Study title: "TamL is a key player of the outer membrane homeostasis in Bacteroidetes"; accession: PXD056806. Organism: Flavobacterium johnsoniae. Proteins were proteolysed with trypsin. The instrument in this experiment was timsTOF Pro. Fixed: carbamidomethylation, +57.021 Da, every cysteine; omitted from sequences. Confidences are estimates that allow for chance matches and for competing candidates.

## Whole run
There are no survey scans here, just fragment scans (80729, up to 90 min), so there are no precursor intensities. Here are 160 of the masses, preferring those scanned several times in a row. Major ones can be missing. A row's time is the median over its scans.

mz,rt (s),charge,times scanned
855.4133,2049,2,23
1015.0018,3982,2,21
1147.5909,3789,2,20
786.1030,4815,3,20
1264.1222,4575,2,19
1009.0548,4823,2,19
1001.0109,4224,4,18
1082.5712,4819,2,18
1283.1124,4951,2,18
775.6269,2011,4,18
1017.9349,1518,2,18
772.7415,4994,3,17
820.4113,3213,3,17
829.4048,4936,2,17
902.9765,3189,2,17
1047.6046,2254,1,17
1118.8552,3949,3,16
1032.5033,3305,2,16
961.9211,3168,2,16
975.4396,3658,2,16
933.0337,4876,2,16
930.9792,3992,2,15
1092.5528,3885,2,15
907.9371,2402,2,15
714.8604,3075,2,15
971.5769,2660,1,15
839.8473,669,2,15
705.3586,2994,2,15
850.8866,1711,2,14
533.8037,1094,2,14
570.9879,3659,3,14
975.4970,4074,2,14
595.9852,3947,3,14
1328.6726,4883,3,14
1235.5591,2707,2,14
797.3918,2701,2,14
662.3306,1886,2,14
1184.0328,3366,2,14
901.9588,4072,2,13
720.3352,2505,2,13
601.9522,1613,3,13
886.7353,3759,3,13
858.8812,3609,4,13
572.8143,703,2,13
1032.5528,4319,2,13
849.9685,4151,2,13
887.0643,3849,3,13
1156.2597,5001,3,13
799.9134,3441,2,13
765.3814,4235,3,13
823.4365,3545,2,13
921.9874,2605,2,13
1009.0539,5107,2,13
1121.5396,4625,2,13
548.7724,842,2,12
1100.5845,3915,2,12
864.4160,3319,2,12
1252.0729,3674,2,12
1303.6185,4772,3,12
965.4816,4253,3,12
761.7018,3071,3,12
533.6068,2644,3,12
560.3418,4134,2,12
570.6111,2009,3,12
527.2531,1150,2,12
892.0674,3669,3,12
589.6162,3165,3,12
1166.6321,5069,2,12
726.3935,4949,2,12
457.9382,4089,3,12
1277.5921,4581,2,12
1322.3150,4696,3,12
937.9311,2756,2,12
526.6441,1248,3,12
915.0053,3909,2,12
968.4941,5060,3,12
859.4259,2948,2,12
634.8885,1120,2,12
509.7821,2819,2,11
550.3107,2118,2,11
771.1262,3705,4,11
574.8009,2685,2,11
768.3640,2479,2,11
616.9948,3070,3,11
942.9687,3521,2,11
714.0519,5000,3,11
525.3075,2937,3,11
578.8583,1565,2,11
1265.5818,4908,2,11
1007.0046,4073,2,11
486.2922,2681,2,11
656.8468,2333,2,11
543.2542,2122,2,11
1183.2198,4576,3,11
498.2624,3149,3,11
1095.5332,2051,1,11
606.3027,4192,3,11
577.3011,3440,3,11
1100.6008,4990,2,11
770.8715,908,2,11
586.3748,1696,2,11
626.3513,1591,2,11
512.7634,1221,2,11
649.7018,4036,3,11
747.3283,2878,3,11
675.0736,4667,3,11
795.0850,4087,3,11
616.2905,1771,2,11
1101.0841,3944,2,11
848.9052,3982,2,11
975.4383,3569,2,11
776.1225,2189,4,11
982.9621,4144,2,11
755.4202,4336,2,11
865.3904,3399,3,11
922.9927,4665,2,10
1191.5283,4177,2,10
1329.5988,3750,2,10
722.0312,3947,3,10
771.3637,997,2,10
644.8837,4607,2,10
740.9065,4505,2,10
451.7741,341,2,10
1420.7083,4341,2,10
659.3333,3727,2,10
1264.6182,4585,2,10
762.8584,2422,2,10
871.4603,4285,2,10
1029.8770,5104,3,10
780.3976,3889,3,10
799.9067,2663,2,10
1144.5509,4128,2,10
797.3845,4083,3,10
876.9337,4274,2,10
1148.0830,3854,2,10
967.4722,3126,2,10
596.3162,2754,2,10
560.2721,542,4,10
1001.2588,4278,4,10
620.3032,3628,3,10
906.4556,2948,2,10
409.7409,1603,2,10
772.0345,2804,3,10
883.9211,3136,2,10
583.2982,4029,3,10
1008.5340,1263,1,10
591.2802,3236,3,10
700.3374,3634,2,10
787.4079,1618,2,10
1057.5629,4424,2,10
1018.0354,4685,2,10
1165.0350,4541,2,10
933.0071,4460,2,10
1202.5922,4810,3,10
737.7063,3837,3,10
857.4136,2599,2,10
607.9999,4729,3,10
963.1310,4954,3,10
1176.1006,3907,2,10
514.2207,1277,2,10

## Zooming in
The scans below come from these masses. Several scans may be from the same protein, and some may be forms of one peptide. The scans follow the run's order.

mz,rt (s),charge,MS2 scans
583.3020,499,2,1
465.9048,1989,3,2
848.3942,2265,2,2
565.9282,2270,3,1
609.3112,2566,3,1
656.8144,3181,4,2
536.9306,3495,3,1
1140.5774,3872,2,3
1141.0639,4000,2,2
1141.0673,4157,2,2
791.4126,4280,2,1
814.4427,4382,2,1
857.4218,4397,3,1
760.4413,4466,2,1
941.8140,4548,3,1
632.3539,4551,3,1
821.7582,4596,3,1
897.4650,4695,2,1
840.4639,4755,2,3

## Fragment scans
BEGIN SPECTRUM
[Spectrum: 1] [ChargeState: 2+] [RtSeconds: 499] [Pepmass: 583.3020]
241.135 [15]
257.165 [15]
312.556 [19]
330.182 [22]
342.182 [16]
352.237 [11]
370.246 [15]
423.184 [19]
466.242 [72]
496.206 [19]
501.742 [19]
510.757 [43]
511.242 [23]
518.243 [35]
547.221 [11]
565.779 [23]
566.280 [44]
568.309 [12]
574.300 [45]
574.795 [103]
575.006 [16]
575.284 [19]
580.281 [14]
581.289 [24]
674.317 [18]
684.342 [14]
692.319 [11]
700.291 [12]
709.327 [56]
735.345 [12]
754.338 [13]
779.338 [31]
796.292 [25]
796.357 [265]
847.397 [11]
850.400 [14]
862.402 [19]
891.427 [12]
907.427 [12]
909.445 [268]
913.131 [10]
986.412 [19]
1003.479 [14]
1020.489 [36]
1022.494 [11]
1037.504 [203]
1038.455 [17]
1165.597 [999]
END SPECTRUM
Assignments: b3-H2O (352.237), b3 (370.246), y3 (466.242), b5-H2O (568.309), prec-H2O++ (574.300), prec-NH3++ (574.795), y4 (580.281), y5 (709.327), y6-NH3 (779.338), y6 (796.357), y7-H2O (891.427), y7 (909.445), y8 (1037.504), prec (1165.597)
Proposed peptide: KQLSENYQR
Posterior probability: 99%
Could also be: none in contention

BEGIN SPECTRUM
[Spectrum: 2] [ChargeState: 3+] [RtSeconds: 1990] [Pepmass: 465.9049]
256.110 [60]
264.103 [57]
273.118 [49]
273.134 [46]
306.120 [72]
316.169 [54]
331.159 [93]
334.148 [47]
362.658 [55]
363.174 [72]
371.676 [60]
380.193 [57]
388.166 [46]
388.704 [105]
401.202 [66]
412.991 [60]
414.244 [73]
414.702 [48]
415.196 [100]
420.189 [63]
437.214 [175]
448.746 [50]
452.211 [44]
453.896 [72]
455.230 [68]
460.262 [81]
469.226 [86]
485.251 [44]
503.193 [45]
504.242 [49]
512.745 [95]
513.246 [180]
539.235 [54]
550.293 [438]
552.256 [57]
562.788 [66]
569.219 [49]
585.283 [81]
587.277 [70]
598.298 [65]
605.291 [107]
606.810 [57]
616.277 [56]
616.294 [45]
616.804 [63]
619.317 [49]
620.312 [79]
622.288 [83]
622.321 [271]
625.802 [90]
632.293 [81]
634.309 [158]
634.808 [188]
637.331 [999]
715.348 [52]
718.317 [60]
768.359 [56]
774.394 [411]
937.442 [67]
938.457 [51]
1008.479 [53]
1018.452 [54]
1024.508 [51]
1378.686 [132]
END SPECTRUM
Assignments: y2-NH3 (273.118), int. GSVS (331.159), b7-NH3++ (371.676), b7++ (380.193), b8-H2O++ (414.702), b8-NH3++ (415.196), y3-NH3 (420.189), y3 (437.214), y7++ (469.226), int. HSIF (485.251), y8-NH3++ (504.242), y8++ (512.745), y4 (550.293), b6-NH3 (605.291), y5-H2O (619.317), y5-NH3 (620.312), b6 (622.321), y11-NH3++ (625.802), y11++ (634.309), y11++ isotope (634.808), y5 (637.331), y6 (774.394), y7 (937.442)
Proposed peptide: KGSVSYHSIFDR
Posterior probability: 99%
Could also be: none in contention

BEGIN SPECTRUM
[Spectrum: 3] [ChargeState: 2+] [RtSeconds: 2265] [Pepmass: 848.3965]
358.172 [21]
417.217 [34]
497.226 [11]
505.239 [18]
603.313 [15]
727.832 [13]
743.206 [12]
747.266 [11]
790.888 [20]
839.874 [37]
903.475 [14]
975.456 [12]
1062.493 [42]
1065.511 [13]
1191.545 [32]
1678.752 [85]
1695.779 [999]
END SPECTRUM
Assignments: b3 (358.172), y4 (417.217), b4 (505.239), y6 (603.313), y14++ (790.888), prec-NH3++ (839.874), y10 (1062.493), y11 (1191.545), prec (1695.779)
Proposed peptide: DKNFECGIESVGNAR
Posterior probability: 90%
Could also be: none in contention

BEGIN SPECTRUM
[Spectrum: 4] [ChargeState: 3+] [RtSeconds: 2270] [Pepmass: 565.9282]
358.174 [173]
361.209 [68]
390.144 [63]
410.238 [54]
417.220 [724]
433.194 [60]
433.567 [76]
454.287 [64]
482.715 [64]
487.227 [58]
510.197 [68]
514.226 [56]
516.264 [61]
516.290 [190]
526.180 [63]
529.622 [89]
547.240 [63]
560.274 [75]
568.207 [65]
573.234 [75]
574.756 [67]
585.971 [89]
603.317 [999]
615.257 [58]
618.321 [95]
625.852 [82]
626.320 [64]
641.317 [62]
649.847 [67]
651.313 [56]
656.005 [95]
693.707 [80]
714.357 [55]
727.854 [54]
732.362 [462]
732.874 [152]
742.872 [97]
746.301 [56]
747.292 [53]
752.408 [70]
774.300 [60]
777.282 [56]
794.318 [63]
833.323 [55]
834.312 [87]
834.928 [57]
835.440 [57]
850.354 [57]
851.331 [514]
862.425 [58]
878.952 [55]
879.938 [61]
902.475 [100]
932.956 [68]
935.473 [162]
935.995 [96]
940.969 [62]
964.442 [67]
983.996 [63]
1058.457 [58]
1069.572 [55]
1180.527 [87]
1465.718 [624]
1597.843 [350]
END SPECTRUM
The same neutral mass as scan 3, at another charge and at about the same time. Shared peaks include that scan's b3, y4 and y6.
Assignments: b3 (358.174), y4 (417.220), b8++ (482.715), b4-H2O (487.227), y5 (516.290), b9++ (547.240), y6 (603.317), y7-H2O (714.357), y7 (732.362), b6-NH3 (777.282), b6 (794.318), b7-H2O (833.323), b7-NH3 (834.312), b7 (851.331), y9 (902.475)
Proposed peptide: DKNFECGIESVGNAR
Posterior probability: 99%
Could also be: none in contention

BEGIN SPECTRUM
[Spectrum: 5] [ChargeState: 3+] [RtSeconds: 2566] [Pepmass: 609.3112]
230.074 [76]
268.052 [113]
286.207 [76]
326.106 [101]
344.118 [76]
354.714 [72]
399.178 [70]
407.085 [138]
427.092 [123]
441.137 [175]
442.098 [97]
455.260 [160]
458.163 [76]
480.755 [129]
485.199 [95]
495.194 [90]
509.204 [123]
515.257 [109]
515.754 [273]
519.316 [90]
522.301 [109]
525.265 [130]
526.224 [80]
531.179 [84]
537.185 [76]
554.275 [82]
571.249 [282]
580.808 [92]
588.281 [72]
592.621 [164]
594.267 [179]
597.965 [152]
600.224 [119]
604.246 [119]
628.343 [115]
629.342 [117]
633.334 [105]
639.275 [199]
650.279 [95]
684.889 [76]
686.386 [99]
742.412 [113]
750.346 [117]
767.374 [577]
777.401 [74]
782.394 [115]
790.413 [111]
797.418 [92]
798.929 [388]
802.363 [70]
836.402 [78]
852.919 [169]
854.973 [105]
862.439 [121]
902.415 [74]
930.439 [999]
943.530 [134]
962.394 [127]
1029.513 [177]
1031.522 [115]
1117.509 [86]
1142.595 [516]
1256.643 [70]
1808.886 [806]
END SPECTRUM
Assignments: b2 (230.074), b3-H2O (326.106), b3 (344.118), b4-NH3 (441.137), int. NNII (455.260), b4 (458.163), y8++ (515.257), b5 (571.249), y10++ (628.343), y11++ (684.889), y6-NH3 (750.346), y6 (767.374), y13-NH3++ (790.413), b7 (797.418), y13++ (798.929), y7 (930.439), y8 (1029.513), y9 (1142.595)
Proposed peptide: NDNNIILVYPHDDRK
Posterior probability: 99%
Could also be: none in contention

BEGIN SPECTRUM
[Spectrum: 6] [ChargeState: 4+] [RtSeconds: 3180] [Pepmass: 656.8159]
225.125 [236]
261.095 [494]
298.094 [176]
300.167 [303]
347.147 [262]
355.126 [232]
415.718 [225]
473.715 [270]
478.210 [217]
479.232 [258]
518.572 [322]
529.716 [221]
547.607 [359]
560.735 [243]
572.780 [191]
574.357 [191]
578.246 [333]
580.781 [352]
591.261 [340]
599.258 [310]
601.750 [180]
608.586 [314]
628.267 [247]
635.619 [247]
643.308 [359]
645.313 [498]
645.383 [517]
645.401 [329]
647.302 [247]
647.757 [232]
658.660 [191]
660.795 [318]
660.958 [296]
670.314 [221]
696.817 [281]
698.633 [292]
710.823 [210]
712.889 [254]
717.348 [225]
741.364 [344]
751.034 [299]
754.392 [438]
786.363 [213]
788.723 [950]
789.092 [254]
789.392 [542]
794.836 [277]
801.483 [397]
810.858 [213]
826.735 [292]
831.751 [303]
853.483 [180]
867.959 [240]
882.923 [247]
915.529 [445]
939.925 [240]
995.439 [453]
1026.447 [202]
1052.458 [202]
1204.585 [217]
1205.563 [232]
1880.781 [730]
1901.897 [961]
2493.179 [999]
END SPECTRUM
Assignments: b2 (261.095), y5 (574.357), b15+++ (608.586), y6 (645.401), b12++ (710.823), y19+++ (717.348), y14-H2O++ (741.364), y20+++ (751.034), y21+++ (788.723), y8 (801.483), y22+++ (831.751), y16++ (882.923), y9 (915.529), y11 (1204.585), b16 (1880.781), y17 (1901.897), y22 (2493.179)
Proposed peptide: MELTFTHHQSAHCENGVASNLLK
Posterior probability: 99%
Could also be: none in contention

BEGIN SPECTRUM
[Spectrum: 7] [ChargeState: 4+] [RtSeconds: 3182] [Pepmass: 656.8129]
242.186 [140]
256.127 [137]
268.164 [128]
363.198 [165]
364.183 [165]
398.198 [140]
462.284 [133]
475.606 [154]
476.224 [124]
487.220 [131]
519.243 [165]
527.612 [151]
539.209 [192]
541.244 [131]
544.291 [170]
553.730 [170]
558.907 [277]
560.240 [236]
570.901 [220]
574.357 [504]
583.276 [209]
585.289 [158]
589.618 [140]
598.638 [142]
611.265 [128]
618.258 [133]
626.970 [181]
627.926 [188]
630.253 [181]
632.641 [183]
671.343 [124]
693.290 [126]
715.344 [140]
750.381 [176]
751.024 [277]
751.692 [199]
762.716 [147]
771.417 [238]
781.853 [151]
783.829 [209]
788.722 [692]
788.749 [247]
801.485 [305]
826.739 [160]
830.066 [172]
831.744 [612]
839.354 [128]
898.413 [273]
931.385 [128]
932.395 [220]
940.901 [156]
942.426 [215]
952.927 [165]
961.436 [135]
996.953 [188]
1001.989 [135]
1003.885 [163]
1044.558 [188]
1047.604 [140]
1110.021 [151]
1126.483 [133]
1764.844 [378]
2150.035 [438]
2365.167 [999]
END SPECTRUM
Same precursor as scan 6 and at about the same time. The peaks in common include scan 6's y5, y8, y20+++, y21+++ and y22+++.
Assignments: y2-H2O (242.186), y5 (574.357), y12++ (671.343), y14++ (750.381), y20+++ (751.024), y21+++ (788.722), y8 (801.485), y22+++ (831.744), b16-NH3++ (932.395), b16++ (940.901), y18++ (1001.989), y10 (1044.558), b20++ (1126.483), y16 (1764.844), y19 (2150.035)
Proposed peptide: MELTFTHHQSAHCENGVASNLLK
Posterior probability: 99%
Could also be: none in contention

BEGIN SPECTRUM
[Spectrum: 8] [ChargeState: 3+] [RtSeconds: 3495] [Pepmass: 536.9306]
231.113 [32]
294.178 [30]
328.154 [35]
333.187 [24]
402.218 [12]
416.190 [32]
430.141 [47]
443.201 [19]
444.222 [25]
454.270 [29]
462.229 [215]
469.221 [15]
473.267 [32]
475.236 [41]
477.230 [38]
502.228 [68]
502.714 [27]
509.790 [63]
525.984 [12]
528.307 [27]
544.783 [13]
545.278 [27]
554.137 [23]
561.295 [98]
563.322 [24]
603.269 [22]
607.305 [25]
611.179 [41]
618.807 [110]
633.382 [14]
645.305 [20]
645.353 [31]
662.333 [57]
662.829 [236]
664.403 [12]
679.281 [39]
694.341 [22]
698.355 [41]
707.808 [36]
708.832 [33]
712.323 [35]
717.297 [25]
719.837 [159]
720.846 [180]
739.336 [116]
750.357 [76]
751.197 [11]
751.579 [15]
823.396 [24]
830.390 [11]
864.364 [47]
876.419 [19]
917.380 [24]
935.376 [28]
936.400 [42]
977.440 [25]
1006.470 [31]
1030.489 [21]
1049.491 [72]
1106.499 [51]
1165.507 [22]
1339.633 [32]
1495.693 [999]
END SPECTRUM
Assignments: y3 (333.187), y4-H2O (444.222), y4 (462.229), y5 (561.295), y10++ (618.807), y11++ (662.333), b13-H2O++ (708.832), y12++ (719.837), y13-H2O++ (739.336), b7 (830.390), y8-H2O (876.419), b8 (977.440), b9-H2O (1030.489), y13 (1495.693)
Proposed peptide: IGDSWRDFAVEASR
Posterior probability: 99%
Could also be: none in contention

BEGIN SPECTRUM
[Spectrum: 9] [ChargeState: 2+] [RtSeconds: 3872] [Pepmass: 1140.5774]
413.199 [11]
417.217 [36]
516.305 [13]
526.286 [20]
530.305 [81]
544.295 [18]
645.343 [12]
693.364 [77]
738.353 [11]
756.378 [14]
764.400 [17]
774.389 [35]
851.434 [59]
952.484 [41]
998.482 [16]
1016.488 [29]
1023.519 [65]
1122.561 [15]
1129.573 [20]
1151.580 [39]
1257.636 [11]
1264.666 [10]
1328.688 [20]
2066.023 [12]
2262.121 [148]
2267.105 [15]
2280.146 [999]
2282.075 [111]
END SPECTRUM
Assignments: b4-H2O (413.199), y3 (417.217), a5 (516.305), b5-H2O (526.286), y4 (530.305), b5 (544.295), b6 (645.343), y5 (693.364), b7-H2O (756.378), y6 (764.400), b7 (774.389), y7 (851.434), y8 (952.484), b9-H2O (998.482), b9 (1016.488), y9 (1023.519), b10 (1129.573), y10 (1151.580), b11 (1257.636), y11 (1264.666), b12 (1328.688), y18 (2066.023), prec (2280.146)
Proposed peptide: ITESITENQLQATSAYLQNR
Posterior probability: 99%
Could also be: none in contention

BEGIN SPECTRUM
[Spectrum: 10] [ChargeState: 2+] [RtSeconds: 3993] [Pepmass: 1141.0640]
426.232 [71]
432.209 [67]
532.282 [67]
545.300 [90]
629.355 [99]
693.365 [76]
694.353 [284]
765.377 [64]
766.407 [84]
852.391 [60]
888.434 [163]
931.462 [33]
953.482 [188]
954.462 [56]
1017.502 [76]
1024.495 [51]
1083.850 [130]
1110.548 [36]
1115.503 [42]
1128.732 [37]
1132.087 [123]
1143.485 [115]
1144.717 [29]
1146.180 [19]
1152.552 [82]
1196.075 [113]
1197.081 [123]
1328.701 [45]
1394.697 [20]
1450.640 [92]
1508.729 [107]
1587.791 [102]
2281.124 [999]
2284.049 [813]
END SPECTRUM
Compared with scan 9, the neutral mass is about 0.97 Da heavier. Moved by the same mass: that scan's y5 to 694.353, y6 to 765.377, y9 to 1024.495, y10 to 1152.552.
Assignments: y5 (694.353), y6 (765.377), b8 (888.434), y8 (953.482), y9 (1024.495), y10 (1152.552), b15 (1587.791), prec (2281.124)
Proposed peptide: ITESITENQLQATSAYLQN[+0.9840]R
Posterior probability: 50%
Could also be: ITESITENQLQATSAYLQ[+0.9840]NR (35%)
The doubt is over which residue is modified.

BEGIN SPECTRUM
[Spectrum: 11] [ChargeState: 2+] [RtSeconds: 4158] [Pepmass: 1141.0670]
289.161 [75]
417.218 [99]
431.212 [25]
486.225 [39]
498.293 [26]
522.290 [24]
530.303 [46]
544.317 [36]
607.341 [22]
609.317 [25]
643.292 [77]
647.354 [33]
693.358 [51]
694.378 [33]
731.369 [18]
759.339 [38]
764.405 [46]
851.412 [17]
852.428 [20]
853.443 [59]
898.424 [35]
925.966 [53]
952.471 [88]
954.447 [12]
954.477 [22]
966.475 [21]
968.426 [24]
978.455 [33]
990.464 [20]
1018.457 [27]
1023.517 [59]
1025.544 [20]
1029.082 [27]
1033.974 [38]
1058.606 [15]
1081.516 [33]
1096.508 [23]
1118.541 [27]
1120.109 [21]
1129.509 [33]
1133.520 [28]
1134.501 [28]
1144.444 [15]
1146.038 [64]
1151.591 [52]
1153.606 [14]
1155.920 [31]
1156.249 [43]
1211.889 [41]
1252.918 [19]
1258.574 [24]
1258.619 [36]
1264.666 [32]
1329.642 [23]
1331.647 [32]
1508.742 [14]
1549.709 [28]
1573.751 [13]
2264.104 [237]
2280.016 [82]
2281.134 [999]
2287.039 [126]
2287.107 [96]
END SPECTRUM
Relative to scan 9, this peptide measures about 0.98 Da heavier. Shared peaks include scan 9's y3, y4, y5, y6, y8, y9, y10 and y11. Moved by the same mass: scan 9's b11 to 1258.619, b12 to 1329.642.
Assignments: y2 (289.161), y3 (417.218), b4 (431.212), y4 (530.303), y5 (693.358), y6 (764.405), y16++ (925.966), y8 (952.471), y9 (1023.517), y10 (1151.591), b11 (1258.619), y11 (1264.666), b12 (1329.642), prec (2281.134)
Proposed peptide: ITESITEN[+0.9840]QLQATSAYLQNR
Posterior probability: 55%
Could also be: ITESITENQ[+0.9840]LQATSAYLQNR (35%)
The doubt is over which residue is modified.

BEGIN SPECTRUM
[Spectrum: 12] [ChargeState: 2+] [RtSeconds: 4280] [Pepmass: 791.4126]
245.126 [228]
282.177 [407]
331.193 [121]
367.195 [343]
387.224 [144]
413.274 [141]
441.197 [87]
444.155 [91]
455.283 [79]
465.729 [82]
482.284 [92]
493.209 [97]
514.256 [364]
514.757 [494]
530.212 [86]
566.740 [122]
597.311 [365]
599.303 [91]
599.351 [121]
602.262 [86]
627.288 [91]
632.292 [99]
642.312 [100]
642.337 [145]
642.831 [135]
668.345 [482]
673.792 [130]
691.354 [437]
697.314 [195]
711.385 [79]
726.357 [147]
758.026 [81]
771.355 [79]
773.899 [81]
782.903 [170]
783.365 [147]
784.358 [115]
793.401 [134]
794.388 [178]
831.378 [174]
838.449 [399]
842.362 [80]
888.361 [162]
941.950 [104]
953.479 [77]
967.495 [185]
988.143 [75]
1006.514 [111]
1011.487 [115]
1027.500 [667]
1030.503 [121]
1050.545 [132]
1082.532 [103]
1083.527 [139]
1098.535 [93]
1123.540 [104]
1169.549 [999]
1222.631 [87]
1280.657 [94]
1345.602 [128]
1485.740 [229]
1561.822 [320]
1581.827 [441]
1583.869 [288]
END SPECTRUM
Assignments: b3-H2O (282.177), y3 (367.195), int. SVLS (387.224), b4 (413.274), y5 (597.311), y6 (668.345), y13++ (691.354), b7-H2O (726.357), prec-NH3++ (782.903), y8 (838.449), y9 (967.495), y10 (1082.532), y10 isotope (1083.527), b11-H2O (1098.535), y11 (1169.549), prec (1581.827)
Proposed peptide: ISVLSDEGIAMVGYK
Posterior probability: 99%
Could also be: none in contention

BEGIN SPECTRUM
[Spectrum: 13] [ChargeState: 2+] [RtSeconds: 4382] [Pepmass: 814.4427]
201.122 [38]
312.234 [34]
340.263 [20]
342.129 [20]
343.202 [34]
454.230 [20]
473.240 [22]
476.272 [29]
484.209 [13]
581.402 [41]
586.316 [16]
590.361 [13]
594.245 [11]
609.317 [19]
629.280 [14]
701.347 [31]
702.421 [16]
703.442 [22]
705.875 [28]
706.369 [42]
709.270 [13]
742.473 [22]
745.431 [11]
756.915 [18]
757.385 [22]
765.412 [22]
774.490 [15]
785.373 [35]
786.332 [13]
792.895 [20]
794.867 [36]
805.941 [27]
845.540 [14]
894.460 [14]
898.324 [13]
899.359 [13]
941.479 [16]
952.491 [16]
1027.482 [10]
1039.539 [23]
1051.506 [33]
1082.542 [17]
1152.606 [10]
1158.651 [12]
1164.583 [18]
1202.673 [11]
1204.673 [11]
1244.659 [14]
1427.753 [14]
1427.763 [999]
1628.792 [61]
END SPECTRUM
Assignments: b2 (201.122), int. LLL (340.263), y4 (476.272), y12-NH3++ (705.875), prec-NH3++ (805.941), b9 (1039.539), b10 (1152.606), y10 (1202.673), y12 (1427.763)
Proposed peptide: VTPQEEELLLSELK
Posterior probability: 90%
Could also be: none in contention

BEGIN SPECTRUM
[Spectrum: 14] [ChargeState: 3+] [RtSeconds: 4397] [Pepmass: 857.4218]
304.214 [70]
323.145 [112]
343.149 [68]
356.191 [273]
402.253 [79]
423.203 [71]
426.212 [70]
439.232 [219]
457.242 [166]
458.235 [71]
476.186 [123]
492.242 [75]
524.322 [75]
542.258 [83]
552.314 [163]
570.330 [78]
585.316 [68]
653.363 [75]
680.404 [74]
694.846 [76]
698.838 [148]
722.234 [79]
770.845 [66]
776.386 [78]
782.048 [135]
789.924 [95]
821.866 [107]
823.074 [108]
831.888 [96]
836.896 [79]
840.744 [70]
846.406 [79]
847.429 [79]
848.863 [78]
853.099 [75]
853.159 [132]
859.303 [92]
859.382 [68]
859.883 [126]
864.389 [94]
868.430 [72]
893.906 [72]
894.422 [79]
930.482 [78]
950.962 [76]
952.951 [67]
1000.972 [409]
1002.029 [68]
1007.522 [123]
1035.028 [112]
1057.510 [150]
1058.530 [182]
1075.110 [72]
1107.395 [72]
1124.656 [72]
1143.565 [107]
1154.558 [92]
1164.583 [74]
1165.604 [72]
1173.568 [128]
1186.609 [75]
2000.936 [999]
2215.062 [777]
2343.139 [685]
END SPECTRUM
Assignments: b3 (356.191), b4-H2O (439.232), b4 (457.242), b5-H2O (552.314), b5 (570.330), b6-H2O (653.363), y12-NH3++ (770.845), y14++ (893.906), y16++ (1000.972), y17++ (1057.510), y9 (1165.604), y16 (2000.936), y18 (2215.062), y19 (2343.139)
Proposed peptide: NLQTITLDNMNFEIKDFDDKR
Posterior probability: 90%
Could also be: none in contention

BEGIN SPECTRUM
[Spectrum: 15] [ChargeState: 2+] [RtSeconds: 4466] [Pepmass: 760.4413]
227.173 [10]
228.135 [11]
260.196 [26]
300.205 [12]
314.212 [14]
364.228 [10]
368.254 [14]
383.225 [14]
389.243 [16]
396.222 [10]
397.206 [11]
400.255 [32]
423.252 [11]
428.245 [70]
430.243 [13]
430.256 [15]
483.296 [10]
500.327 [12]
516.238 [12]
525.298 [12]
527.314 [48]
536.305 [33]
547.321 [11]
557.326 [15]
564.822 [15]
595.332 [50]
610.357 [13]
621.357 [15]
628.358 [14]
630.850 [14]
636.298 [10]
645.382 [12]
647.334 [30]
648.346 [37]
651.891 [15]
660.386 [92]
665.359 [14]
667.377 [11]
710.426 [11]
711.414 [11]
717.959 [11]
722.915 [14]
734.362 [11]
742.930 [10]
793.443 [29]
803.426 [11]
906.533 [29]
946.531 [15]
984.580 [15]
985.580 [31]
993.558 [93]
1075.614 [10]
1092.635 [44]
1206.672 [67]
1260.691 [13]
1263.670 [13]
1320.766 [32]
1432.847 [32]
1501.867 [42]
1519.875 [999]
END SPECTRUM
Assignments: y2 (260.196), b3 (314.212), y3 (389.243), a4 (400.255), b4 (428.245), b5 (527.314), y4 (536.305), b10-H2O++ (557.326), y10-NH3++ (595.332), b11++ (630.850), y5-H2O (647.334), y11++ (660.386), y5 (665.359), y6 (793.443), y7 (906.533), b9 (984.580), y8 (993.558), y9-NH3 (1075.614), y9 (1092.635), y10 (1206.672), b11 (1260.691), y12 (1432.847), prec (1519.875)
Proposed peptide: SLLNVSLKEFELK
Posterior probability: 99%
Could also be: none in contention

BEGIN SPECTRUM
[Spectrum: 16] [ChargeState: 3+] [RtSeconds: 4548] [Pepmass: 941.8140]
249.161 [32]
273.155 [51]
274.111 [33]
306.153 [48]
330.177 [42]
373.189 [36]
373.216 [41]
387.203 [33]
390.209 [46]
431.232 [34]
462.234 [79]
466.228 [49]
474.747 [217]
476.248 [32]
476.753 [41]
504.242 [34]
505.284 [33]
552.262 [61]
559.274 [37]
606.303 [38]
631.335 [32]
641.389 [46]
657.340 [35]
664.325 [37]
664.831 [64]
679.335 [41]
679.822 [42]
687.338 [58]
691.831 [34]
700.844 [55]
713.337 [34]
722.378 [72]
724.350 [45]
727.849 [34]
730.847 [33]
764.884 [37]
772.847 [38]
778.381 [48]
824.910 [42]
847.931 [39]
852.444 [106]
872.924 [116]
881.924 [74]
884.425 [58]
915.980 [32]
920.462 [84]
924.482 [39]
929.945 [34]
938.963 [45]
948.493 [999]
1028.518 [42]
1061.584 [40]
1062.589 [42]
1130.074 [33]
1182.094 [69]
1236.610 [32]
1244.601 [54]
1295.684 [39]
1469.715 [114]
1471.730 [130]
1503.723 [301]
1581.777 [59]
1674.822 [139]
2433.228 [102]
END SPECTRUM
Assignments: a2 (249.161), b3-H2O (373.189), y3 (390.209), int. PVFS (431.232), b4 (462.234), y8-NH3++ (466.228), y8++ (474.747), b13-NH3++ (727.849), b14++ (764.884), b16-H2O++ (872.924), b16++ (881.924), b17-NH3++ (929.945), y8 (948.493), y9 (1061.584), y9 isotope (1062.589), b11 (1244.601), y11 (1295.684), b13 (1471.730), y22 (2433.228)
Proposed peptide: LYNASPQFHSVQVGFSIPVFSQSQR
Posterior probability: 90%
Could also be: none in contention

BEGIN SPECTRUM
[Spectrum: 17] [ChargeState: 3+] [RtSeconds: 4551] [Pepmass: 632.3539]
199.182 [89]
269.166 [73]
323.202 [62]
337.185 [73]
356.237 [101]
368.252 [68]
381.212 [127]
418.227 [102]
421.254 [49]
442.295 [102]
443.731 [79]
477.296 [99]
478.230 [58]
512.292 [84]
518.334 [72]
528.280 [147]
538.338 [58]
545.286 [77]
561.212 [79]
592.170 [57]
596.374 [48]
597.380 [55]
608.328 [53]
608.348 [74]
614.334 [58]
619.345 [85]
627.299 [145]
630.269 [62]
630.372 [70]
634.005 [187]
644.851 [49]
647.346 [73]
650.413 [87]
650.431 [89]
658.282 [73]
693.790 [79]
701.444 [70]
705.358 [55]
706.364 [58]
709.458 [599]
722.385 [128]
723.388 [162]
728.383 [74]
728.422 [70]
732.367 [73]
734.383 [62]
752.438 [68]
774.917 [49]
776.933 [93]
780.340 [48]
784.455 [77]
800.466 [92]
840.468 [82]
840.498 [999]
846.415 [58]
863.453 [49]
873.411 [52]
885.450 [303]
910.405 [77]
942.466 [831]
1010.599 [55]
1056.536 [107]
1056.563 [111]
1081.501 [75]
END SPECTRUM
Assignments: y3 (381.212), b4 (442.295), b9++ (477.296), y4-NH3 (478.230), int. PGLMI (512.292), y9++ (528.280), b6 (596.374), y5 (608.348), y6-NH3 (705.358), b7 (709.458), y6 (722.385), y14-H2O++ (774.917), y15++ (840.468), b8 (840.498), y7 (885.450), y8 (942.466), b10 (1010.599)
Proposed peptide: SKLLPGLMIGYNLNSFK
Posterior probability: 99%
Could also be: none in contention

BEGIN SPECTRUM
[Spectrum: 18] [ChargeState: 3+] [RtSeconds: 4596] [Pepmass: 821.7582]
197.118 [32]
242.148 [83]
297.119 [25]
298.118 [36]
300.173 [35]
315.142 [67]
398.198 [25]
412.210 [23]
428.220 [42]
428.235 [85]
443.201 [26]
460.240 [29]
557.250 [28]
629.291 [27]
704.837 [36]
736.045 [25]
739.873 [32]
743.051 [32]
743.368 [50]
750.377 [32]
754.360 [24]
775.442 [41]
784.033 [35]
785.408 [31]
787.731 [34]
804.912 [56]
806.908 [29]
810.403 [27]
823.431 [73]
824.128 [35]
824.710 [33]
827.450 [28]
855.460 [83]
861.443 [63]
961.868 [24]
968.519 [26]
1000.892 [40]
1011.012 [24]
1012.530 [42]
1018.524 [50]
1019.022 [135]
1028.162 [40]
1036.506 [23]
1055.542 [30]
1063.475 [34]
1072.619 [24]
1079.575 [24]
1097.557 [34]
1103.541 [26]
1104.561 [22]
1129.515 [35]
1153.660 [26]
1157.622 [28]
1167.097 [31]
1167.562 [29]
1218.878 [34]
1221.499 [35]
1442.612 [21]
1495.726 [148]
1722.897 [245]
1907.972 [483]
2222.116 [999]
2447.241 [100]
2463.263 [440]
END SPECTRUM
Assignments: b2 (242.148), int. WL (300.173), b3 (428.235), int. QWQ (443.201), y4 (460.240), y14++ (804.912), b6 (855.460), y15++ (861.443), b7 (968.519), y17++ (1018.524), y19-NH3++ (1167.097), y13 (1495.726), y16 (1907.972), y18 (2222.116), prec (2463.263)
Proposed peptide: LQWQWLLNSDTVYKVESPEK
Posterior probability: 90%
Could also be: none in contention

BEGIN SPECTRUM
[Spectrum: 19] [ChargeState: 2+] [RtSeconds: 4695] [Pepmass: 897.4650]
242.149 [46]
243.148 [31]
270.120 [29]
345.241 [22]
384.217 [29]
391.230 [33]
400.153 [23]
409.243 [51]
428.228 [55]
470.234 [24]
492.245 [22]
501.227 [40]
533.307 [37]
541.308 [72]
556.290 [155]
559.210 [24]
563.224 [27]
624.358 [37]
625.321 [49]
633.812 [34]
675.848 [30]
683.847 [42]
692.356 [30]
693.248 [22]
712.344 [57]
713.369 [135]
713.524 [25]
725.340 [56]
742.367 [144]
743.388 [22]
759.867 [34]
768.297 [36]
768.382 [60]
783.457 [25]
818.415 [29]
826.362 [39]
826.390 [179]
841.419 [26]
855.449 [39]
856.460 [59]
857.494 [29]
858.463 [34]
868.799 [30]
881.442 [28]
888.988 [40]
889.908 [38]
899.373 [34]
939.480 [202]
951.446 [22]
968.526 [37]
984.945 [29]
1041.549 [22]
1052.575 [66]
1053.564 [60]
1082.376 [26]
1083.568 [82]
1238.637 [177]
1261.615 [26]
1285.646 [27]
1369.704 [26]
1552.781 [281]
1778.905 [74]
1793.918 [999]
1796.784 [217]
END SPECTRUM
Against scan 18, the neutral mass is about 669.34 Da lighter. Shared peaks include that scan's b2, b3, b6 and b7. Shifted by that mass, divided by the ion's charge: scan 18's y13 to 826.390 (y7 here), y14++ to 470.234 (y8++ here), y16 to 1238.637 (y10 here), y17++ to 683.847 (y11++ here), y18 to 1552.781 (y12 here).
Assignments: b2 (242.149), y3 (409.243), b3 (428.228), y8++ (470.234), int. WQW (501.227), int. QWLL (541.308), b4 (556.290), y5 (625.321), y11++ (683.847), y6 (712.344), b5-NH3 (725.340), b5 (742.367), y12-NH3++ (768.382), y7 (826.390), b6 (855.449), y8 (939.480), b7 (968.526), y9 (1052.575), y10 (1238.637), y12 (1552.781), prec (1793.918)
Proposed peptide: LQWQWLLNSDTVYK
Posterior probability: 99%
Could also be: none in contention

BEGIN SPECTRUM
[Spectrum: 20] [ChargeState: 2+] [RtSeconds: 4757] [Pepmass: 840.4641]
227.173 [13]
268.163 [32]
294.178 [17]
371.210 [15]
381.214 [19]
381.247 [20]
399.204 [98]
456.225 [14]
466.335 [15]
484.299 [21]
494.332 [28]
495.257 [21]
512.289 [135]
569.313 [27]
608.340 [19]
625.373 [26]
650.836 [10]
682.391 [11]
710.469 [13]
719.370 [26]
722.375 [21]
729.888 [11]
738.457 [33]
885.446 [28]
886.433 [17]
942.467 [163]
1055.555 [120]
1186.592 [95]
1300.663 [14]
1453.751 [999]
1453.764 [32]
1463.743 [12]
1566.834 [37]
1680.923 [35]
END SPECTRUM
Against scan 17, the neutral mass is about 215.13 Da lighter. The peaks in common include scan 17's y3, y5, y6, y7 and y8. Moved by the same mass: that scan's b4 to 227.173 (b2 here), b6 to 381.247 (b4 here), b7 to 494.332 (b5 here), b8 to 625.373 (b6 here).
Assignments: b2 (227.173), int. LPG (268.163), y2 (294.178), y3 (381.214), b4 (381.247), int. PGLM (399.204), b5 (494.332), y4 (495.257), int. PGLMI (512.289), int. PGLMIG (569.313), y5 (608.340), b6 (625.373), y6 (722.375), b7 (738.457), y7 (885.446), y8 (942.467), y9 (1055.555), y10 (1186.592), y13 (1453.751), y14 (1566.834)
Proposed peptide: LLPGLMIGYNLNSFK
Posterior probability: 99%
Could also be: none in contention

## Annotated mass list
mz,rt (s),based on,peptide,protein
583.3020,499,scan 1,KQLSENYQR,Cobalt-zinc-cadmium resistance protein CzcA (A0A1M6Y2J2)
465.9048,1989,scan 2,KGSVSYHSIFDR,Sodium/hydrogen exchanger (A5FAS1)
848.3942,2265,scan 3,DKNFECGIESVGNAR,nuoA
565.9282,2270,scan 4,DKNFECGIESVGNAR,nuoA
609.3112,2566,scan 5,NDNNIILVYPHDDRK,Sodium/hydrogen exchanger (A5FAS1)
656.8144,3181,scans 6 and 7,MELTFTHHQSAHCENGVASNLLK,"Butirosin biosynthesis protein H, N-terminal (A0A1M6PZD4)"
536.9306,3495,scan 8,IGDSWRDFAVEASR,"Butirosin biosynthesis protein H, N-terminal (A0A1M6PZD4)"
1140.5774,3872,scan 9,ITESITENQLQATSAYLQNR,Cobalt-zinc-cadmium resistance protein CzcA (A0A1M6Y2J2)
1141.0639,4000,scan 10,ITESITENQLQATSAYLQN[+0.9840]R (site uncertain),Cobalt-zinc-cadmium resistance protein CzcA (A0A1M6Y2J2)
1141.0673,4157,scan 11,ITESITEN[+0.9840]QLQATSAYLQNR (site uncertain),Cobalt-zinc-cadmium resistance protein CzcA (A0A1M6Y2J2)
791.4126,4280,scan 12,ISVLSDEGIAMVGYK,Regulator of nucleoside diphosphate kinase (A0A1M5NLG5)
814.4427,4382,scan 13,VTPQEEELLLSELK,Regulator of nucleoside diphosphate kinase (A0A1M5NLG5)
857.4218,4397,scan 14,NLQTITLDNMNFEIKDFDDKR,Ligand-binding SRPBCC domain-containing protein (A0A1M7E1F1)
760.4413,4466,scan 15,SLLNVSLKEFELK,Cobalt-zinc-cadmium resistance protein CzcA (A0A1M6Y2J2)
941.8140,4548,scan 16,LYNASPQFHSVQVGFSIPVFSQSQR,Cobalt-zinc-cadmium resistance protein CzcA (A0A1M6Y2J2)
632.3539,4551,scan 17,SKLLPGLMIGYNLNSFK,Cobalt-zinc-cadmium resistance protein CzcA (A0A1M6Y2J2)
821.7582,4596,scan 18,LQWQWLLNSDTVYKVESPEK,Cobalt-zinc-cadmium resistance protein CzcA (A0A1M6Y2J2)
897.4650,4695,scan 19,LQWQWLLNSDTVYK,Cobalt-zinc-cadmium resistance protein CzcA (A0A1M6Y2J2)
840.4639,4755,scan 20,LLPGLMIGYNLNSFK,Cobalt-zinc-cadmium resistance protein CzcA (A0A1M6Y2J2)

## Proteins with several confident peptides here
- Scans 1, 9, 10, 11, 15, 16, 17, 18, 19 and 20: 8 peptides of Cobalt-zinc-cadmium resistance protein CzcA (SAMN05444388_1253, A0A1M6Y2J2). These scans cover residues 1153-1165, 1239-1258, 1292-1308, 1316-1340, 1348-1367 and 1369-1377 of its 1446 residues.
- Scans 2 and 5: 2 peptides of Sodium/hydrogen exchanger (Fjoh_4708, A5FAS1). These scans cover residues 644-655 and 665-679 of its 715 residues.
- Scans 6, 7 and 8: 2 peptides of Butirosin biosynthesis protein H, N-terminal (SAMN05444388_101851, A0A1M6PZD4). These scans cover residues 1-23 and 281-294 of its 332 residues.
- Scans 12 and 13: 2 peptides of Regulator of nucleoside diphosphate kinase (SAMN05444388_10536, A0A1M5NLG5). These scans cover residues 25-38 and 87-101 of its 126 residues.